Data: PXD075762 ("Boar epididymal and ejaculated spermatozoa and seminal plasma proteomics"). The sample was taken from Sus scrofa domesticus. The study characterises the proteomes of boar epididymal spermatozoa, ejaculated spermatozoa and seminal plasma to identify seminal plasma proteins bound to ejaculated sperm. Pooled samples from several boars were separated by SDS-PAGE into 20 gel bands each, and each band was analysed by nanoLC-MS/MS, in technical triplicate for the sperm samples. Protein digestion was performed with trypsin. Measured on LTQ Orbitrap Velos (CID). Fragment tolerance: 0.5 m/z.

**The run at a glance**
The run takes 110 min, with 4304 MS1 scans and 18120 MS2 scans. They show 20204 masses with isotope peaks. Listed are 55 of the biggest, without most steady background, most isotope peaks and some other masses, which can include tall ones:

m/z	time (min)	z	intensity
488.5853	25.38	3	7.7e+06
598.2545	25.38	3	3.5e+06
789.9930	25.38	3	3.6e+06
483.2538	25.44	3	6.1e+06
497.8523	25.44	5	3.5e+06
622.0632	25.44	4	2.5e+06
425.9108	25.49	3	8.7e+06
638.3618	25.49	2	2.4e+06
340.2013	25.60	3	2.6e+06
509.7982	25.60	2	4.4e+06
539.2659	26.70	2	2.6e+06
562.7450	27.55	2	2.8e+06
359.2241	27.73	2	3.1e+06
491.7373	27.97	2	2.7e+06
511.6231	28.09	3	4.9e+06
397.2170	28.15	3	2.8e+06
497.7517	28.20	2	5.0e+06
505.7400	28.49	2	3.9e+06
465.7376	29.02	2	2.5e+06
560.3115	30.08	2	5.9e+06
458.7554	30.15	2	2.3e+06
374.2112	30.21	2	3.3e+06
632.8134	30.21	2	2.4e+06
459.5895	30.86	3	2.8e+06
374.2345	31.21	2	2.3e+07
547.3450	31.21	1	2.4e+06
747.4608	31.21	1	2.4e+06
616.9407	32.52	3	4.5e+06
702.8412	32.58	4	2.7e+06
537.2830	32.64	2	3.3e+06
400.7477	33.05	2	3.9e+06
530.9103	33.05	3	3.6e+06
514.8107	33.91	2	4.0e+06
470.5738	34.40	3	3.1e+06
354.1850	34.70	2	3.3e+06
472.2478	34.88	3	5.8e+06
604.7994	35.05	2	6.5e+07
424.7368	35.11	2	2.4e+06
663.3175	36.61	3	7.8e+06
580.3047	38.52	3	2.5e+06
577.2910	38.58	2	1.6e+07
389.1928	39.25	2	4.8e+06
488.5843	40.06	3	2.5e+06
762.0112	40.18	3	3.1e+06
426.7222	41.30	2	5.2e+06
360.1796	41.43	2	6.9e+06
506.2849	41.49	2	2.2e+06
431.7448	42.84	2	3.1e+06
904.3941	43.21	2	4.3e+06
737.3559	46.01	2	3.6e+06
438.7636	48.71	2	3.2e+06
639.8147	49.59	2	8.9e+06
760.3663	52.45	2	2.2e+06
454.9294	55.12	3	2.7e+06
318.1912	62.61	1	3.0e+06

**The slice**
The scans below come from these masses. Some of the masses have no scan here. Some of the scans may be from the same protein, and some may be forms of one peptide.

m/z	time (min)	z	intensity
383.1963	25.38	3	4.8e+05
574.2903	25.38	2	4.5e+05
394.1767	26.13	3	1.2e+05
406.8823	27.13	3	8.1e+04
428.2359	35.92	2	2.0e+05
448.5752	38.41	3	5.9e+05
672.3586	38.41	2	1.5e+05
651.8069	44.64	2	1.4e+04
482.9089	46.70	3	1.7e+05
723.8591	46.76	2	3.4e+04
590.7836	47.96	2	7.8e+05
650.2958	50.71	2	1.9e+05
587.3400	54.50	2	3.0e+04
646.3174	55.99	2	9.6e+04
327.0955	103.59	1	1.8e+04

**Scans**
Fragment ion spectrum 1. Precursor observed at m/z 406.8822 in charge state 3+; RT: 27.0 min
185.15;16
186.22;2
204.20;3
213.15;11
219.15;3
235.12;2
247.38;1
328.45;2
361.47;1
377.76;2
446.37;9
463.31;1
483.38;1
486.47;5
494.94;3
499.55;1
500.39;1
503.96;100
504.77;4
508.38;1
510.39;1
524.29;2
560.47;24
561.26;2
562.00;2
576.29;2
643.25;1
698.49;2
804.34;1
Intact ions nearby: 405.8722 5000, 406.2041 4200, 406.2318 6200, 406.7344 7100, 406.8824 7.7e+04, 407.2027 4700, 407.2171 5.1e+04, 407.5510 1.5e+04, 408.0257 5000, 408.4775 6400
Marked peaks:
204.20 → y2
446.37 → y8 2+
503.96 → y9 2+
560.47 → y10 2+
213.15 → b2
494.94 → y9-H2O 2+
185.15 → a2
Proposed sequence: VLDSLDRTN[Deamidated]GK [confident, 98%]
Protein: BRI3 binding protein (BRI3BP, A0A4X1UKF5)

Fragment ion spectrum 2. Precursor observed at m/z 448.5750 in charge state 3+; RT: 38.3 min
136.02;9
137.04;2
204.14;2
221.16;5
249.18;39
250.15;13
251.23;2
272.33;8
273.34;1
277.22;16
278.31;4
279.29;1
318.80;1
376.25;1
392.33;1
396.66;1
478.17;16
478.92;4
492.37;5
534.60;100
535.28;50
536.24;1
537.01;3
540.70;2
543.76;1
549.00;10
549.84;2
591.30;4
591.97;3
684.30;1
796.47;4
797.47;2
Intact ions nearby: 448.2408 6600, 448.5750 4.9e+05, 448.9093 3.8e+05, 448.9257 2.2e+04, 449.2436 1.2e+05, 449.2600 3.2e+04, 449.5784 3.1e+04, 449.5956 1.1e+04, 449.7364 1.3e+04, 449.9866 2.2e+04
Marked peaks:
272.33 → y2
478.17 → y7 2+
534.60 → y8 2+
591.30 → y9 2+
277.22 → b2
537.01 → b8 2+
535.28 → b4-H2O
249.18 → a2
136.02 → Imm-Y
536.24 → b4-H2O isotope
Proposed sequence: YIIYAYREPR [confident, 99%]
Protein: Zona pellucida-binding protein 1 (ZPBP, Q29108)

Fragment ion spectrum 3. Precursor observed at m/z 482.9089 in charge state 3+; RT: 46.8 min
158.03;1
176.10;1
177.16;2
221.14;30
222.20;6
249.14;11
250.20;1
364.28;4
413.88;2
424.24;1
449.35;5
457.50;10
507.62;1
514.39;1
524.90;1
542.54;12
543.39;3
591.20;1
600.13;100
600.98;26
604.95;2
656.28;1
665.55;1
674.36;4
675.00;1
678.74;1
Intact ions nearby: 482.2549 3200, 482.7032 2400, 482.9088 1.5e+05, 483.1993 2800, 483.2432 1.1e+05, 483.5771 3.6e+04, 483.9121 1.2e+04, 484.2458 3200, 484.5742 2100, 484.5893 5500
Marked peaks:
413.88 → y6 2+
457.50 → y7 2+
542.54 → y9 2+
600.13 → y10 2+
249.14 → b2
364.28 → b3
221.14 → a2
Proposed sequence: TFDGLSYRFQGR [probable, 90%]
Protein: Zonadhesin (ZAN, Q28983)

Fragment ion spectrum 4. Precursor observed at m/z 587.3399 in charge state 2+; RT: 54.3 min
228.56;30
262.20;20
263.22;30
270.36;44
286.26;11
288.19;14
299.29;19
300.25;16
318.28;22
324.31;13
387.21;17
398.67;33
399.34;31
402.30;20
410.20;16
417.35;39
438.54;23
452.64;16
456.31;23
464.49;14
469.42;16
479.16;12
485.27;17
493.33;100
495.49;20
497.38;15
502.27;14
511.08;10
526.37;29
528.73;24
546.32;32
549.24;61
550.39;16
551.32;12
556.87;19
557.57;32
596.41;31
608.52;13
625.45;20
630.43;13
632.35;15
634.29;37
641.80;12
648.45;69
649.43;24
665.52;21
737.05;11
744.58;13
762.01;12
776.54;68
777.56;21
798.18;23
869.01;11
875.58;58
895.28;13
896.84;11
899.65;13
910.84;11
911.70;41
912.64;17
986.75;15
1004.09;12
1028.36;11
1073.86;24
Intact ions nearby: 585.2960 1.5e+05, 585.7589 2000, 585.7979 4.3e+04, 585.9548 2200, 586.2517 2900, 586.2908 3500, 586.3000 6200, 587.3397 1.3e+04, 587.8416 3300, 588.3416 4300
Marked peaks:
288.19 → y2
402.30 → y3
549.24 → y4
648.45 → y5
776.54 → y6
875.58 → y7
438.54 → y7 2+
299.29 → b3
526.37 → b5
625.45 → b6
550.39 → y4 isotope
649.43 → y5 isotope
777.56 → y6 isotope
Proposed sequence: AVQVQVFNLR [confident, 99%]
Protein: Zonadhesin (ZAN, Q28983)

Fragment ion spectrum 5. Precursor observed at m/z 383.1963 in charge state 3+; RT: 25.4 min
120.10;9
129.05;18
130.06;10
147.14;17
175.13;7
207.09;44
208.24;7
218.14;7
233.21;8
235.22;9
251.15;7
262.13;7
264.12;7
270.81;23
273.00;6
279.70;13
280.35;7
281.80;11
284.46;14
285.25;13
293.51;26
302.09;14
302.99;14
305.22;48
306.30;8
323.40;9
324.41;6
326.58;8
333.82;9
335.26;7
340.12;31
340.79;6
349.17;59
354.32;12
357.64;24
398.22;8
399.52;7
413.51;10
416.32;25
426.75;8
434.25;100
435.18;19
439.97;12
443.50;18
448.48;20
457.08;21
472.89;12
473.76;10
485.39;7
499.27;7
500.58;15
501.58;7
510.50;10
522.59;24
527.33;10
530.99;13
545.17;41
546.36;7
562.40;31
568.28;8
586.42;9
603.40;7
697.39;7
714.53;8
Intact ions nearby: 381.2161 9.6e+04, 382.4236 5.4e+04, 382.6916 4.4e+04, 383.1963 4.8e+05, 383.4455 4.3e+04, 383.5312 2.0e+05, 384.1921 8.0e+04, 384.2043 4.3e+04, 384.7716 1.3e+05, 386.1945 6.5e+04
Marked peaks:
147.14 → y1
218.14 → y2
305.22 → y3
434.25 → y4
562.40 → y5
281.80 → y5 2+
530.99 → y9 2+
235.22 → b2
485.39 → b4
586.42 → b5
714.53 → b6
357.64 → b6 2+
568.28 → b5-H2O
697.39 → b6-NH3
207.09 → a2
354.32 → y9 3+ or b3-H2O
120.10 → Imm-F
435.18 → y4 isotope
Proposed sequence: SFHLTQESAK [confident, 99%]
Protein: Zona pellucida-binding protein 1 (ZPBP, Q29108)

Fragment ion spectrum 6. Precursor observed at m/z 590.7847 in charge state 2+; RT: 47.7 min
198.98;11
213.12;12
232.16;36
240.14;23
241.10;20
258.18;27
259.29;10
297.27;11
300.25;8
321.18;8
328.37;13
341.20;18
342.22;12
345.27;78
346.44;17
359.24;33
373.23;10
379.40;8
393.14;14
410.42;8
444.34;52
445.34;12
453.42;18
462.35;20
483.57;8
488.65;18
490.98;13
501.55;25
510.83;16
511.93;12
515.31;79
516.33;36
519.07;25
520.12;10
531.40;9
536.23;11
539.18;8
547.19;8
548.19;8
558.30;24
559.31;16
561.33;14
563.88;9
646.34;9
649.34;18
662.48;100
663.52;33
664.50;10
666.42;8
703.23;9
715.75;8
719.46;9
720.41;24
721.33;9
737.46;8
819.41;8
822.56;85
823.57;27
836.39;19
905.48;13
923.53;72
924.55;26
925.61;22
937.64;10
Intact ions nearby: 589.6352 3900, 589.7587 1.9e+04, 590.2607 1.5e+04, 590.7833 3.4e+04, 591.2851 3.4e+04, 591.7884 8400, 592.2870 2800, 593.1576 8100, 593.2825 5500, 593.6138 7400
Marked peaks:
232.16 → y2
345.27 → y3
444.34 → y4
515.31 → y5
662.48 → y6
822.56 → y7
923.53 → y8
462.35 → y8 2+
510.83 → y9 2+
258.18 → b2
359.24 → b3
519.07 → b4
666.42 → b5
737.46 → b6
836.39 → b7
905.48 → y8-H2O
240.14 → b2-H2O
341.20 → b3-H2O
819.41 → b7-NH3
445.34 → y4 isotope
516.33 → y5 isotope
520.12 → b4 isotope
663.52 → y6 isotope
823.57 → y7 isotope
924.55 → y8 isotope
Proposed sequence: C[Carbamidomethyl]PTC[Carbamidomethyl]FAVLGR [confident, 99%]
Protein: UPAR/Ly6 domain-containing protein (A0A8D0KAB6)

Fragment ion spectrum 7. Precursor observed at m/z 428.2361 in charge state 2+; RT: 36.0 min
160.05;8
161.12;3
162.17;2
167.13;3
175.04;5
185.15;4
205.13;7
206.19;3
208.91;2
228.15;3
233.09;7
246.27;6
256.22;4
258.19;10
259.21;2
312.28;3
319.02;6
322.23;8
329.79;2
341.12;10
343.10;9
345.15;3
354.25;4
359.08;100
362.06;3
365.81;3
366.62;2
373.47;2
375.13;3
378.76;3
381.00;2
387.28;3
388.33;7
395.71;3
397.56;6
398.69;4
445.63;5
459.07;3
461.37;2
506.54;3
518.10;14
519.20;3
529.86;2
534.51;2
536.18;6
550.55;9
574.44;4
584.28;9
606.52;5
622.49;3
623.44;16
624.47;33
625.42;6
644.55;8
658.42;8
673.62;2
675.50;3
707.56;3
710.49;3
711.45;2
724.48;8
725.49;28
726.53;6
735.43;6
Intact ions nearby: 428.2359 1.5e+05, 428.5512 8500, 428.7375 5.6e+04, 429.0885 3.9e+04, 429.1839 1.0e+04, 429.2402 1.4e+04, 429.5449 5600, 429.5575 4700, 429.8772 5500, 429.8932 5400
Marked peaks:
246.27 → y2
623.44 → y5
724.48 → y6
233.09 → b2
205.13 → a2
Proposed sequence: MTYTLVK [probable, 90%]
Protein: Zonadhesin (ZAN, Q28983)

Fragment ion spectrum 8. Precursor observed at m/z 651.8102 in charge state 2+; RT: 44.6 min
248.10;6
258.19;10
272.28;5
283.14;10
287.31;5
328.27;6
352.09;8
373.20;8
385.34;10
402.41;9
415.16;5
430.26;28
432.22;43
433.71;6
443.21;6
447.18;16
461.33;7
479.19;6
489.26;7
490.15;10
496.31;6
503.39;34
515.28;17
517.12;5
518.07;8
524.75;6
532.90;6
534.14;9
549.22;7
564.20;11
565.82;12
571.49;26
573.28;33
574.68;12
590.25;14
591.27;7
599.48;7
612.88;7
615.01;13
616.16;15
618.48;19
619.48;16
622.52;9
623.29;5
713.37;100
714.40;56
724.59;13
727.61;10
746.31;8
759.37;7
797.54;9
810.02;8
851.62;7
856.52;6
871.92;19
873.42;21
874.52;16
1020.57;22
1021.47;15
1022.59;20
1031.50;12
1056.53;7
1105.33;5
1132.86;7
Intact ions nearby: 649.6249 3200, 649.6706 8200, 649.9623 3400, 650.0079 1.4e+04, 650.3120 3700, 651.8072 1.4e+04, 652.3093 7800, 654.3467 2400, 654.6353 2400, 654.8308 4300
Marked peaks:
272.28 → y2
432.22 → y3
503.39 → y4
713.37 → y6
873.42 → y7
1020.57 → y8
283.14 → b3
430.26 → b4
590.25 → b5
1031.50 → b9
415.16 → y3-NH3
573.28 → b5-NH3
714.40 → y6 isotope
1021.47 → y8 isotope
Proposed sequence: GPQFC[Carbamidomethyl]PLAC[Carbamidomethyl]PR [confident, 99%]
Protein: Zonadhesin (ZAN, Q28983)

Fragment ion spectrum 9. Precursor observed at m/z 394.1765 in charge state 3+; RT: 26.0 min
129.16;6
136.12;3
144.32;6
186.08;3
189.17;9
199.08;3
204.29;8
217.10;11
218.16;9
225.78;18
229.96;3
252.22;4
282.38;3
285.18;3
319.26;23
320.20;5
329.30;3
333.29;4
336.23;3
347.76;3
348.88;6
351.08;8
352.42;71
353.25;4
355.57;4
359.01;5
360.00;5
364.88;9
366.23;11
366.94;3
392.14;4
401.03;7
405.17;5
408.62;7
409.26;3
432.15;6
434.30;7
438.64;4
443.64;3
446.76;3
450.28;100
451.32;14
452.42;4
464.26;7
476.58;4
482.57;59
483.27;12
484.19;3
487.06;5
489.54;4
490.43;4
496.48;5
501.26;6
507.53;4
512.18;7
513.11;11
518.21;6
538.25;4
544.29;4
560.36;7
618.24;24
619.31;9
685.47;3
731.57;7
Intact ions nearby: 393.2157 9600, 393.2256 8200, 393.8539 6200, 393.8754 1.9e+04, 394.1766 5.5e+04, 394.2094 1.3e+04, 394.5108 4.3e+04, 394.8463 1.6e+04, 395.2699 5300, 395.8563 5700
Marked peaks: no ion series assigned
Proposed sequence: unassigned

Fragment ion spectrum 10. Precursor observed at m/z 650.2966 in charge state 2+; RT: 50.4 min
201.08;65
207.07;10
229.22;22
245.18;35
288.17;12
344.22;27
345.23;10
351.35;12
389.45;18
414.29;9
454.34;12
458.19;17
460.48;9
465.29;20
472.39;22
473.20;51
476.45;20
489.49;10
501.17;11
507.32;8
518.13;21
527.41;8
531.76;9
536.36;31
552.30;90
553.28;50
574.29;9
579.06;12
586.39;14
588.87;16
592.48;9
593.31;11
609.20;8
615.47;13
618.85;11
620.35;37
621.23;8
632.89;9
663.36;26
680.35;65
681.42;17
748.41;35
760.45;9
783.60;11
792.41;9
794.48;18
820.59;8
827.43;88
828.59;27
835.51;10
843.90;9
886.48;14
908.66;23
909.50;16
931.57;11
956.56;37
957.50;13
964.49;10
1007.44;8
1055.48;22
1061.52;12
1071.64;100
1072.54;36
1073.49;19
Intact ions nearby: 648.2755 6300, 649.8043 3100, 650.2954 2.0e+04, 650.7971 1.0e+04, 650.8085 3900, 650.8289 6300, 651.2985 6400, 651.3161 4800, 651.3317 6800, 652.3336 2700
Marked peaks:
351.35 → y3
465.29 → y4
552.30 → y5
680.35 → y6
827.43 → y7
414.29 → y7 2+
956.56 → y8
1071.64 → y9
536.36 → y9 2+
229.22 → b2
344.22 → b3
473.20 → b4
620.35 → b5
748.41 → b6
835.51 → b7
663.36 → y6-NH3
527.41 → y9-H2O 2+
201.08 → a2
621.23 → b5 isotope
681.42 → y6 isotope
828.59 → y7 isotope
957.50 → y8 isotope
1072.54 → y9 isotope
Proposed sequence: DIDEFQSNGFK [confident, 99%]
Protein: UPAR/Ly6 domain-containing protein (A0A8D0KAB6)

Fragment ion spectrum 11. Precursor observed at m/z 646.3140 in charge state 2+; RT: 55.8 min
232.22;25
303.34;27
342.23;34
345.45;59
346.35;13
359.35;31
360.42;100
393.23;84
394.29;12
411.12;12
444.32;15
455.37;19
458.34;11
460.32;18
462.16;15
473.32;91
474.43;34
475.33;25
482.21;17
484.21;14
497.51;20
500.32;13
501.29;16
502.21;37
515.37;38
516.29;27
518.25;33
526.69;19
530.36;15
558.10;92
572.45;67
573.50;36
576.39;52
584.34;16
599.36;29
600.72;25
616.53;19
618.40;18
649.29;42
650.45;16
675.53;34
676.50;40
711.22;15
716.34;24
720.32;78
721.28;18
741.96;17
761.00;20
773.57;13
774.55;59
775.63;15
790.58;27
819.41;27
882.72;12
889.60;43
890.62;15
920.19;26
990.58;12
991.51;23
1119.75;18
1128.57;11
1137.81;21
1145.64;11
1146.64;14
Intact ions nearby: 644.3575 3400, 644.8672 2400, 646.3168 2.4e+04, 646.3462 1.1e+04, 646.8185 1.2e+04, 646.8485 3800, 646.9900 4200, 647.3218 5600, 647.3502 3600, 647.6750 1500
Marked peaks:
303.34 → y2
360.42 → y3
473.32 → y4
572.45 → y5
790.58 → y7
342.23 → b3
502.21 → b4
649.29 → b5
720.32 → b6
819.41 → b7
1145.64 → b10
455.37 → y4-H2O
773.57 → y7-NH3
484.21 → b4-H2O
1128.57 → b10-NH3
474.43 → y4 isotope
650.45 → b5 isotope
721.28 → b6 isotope
Proposed sequence: C[Pyro-carbamidomethyl]PTC[Carbamidomethyl]FAVLGRK [possible, 40%]
Protein: UPAR/Ly6 domain-containing protein (A0A8D0KAB6), if the peptide is right

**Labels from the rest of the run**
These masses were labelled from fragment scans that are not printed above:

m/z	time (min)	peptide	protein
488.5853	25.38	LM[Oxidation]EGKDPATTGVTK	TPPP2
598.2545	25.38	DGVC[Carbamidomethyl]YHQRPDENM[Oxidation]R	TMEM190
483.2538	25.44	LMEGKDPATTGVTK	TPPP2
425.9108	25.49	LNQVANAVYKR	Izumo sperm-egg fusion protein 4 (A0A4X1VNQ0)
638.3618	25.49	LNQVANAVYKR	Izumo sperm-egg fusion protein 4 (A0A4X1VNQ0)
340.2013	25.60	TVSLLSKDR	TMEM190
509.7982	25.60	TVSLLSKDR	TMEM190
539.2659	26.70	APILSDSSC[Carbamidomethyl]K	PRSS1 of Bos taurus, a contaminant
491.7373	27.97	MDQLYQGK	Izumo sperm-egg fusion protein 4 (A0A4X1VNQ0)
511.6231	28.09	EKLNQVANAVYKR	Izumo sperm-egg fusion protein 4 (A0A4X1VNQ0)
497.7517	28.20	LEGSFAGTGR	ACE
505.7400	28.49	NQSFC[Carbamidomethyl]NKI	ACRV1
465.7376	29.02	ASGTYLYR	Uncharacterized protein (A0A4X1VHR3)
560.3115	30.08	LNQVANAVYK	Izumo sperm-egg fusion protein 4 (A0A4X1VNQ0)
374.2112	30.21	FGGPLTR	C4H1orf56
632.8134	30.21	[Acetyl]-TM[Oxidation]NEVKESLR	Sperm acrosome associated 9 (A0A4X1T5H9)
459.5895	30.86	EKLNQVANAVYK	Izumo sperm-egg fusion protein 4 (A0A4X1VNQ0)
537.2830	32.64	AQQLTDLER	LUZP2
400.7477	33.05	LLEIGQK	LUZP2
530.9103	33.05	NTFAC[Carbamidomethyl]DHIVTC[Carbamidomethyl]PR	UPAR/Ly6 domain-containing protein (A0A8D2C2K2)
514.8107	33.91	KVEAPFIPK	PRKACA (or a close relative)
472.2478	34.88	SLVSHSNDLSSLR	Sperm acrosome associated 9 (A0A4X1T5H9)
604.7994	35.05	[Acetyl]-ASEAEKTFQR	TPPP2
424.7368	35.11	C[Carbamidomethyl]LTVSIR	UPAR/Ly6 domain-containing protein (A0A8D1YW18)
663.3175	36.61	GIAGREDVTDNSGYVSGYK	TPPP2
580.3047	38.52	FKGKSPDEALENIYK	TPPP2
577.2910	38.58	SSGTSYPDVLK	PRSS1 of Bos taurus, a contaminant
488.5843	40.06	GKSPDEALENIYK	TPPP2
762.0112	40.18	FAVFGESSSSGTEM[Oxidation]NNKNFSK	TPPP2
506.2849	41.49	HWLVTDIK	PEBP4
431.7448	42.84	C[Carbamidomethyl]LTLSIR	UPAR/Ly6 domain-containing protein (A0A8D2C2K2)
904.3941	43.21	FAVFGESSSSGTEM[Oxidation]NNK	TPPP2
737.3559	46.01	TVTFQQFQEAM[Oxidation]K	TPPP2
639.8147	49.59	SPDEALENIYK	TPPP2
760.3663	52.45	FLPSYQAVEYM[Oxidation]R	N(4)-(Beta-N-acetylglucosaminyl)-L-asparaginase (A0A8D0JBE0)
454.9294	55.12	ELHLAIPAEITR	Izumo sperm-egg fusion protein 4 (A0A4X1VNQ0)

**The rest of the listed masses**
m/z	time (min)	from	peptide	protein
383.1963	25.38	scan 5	SFHLTQESAK	ZPBP
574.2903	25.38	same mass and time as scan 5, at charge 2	SFHLTQESAK	ZPBP
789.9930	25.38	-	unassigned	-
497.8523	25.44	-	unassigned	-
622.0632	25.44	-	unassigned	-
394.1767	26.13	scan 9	unassigned	-
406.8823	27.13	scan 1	VLDSLDRTN[Deamidated]GK	BRI3BP
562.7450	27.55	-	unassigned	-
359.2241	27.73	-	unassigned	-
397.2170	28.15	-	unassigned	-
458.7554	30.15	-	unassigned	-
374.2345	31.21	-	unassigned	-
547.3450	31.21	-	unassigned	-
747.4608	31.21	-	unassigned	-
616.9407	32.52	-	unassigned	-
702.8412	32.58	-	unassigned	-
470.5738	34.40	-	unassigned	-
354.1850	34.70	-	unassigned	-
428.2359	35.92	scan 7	MTYTLVK	ZAN
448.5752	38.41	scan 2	YIIYAYREPR	ZPBP
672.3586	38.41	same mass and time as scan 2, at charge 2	YIIYAYREPR	ZPBP
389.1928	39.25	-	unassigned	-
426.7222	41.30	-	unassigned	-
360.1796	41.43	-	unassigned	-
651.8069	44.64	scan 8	GPQFC[Carbamidomethyl]PLAC[Carbamidomethyl]PR	ZAN
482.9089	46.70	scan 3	TFDGLSYRFQGR	ZAN
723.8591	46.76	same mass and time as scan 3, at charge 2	TFDGLSYRFQGR	ZAN
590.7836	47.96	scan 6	C[Carbamidomethyl]PTC[Carbamidomethyl]FAVLGR	UPAR/Ly6 domain-containing protein (A0A8D0KAB6)
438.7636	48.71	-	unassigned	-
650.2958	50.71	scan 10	DIDEFQSNGFK	UPAR/Ly6 domain-containing protein (A0A8D0KAB6)
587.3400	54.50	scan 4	AVQVQVFNLR	ZAN
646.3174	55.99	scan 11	C[Pyro-carbamidomethyl]PTC[Carbamidomethyl]FAVLGRK (only a guess)	UPAR/Ly6 domain-containing protein (A0A8D0KAB6), if the peptide is right
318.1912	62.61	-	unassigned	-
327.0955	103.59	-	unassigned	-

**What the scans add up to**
- Scans 2 and 5: 2 peptides of Zona pellucida-binding protein 1 (ZPBP, Q29108). These scans cover residues 52-61 and 158-167 of its 350 residues.
- Scans 3, 4, 7 and 8: 4 peptides of Zonadhesin (ZAN, Q28983). These scans cover residues 1062-1072, 1245-1254 and 1980-1998 of its 2476 residues.
- Scans 6 and 10: 2 peptides of UPAR/Ly6 domain-containing protein (A0A8D0KAB6). These scans cover residues 43-63 of its 151 residues. Scan 11 may belong here too.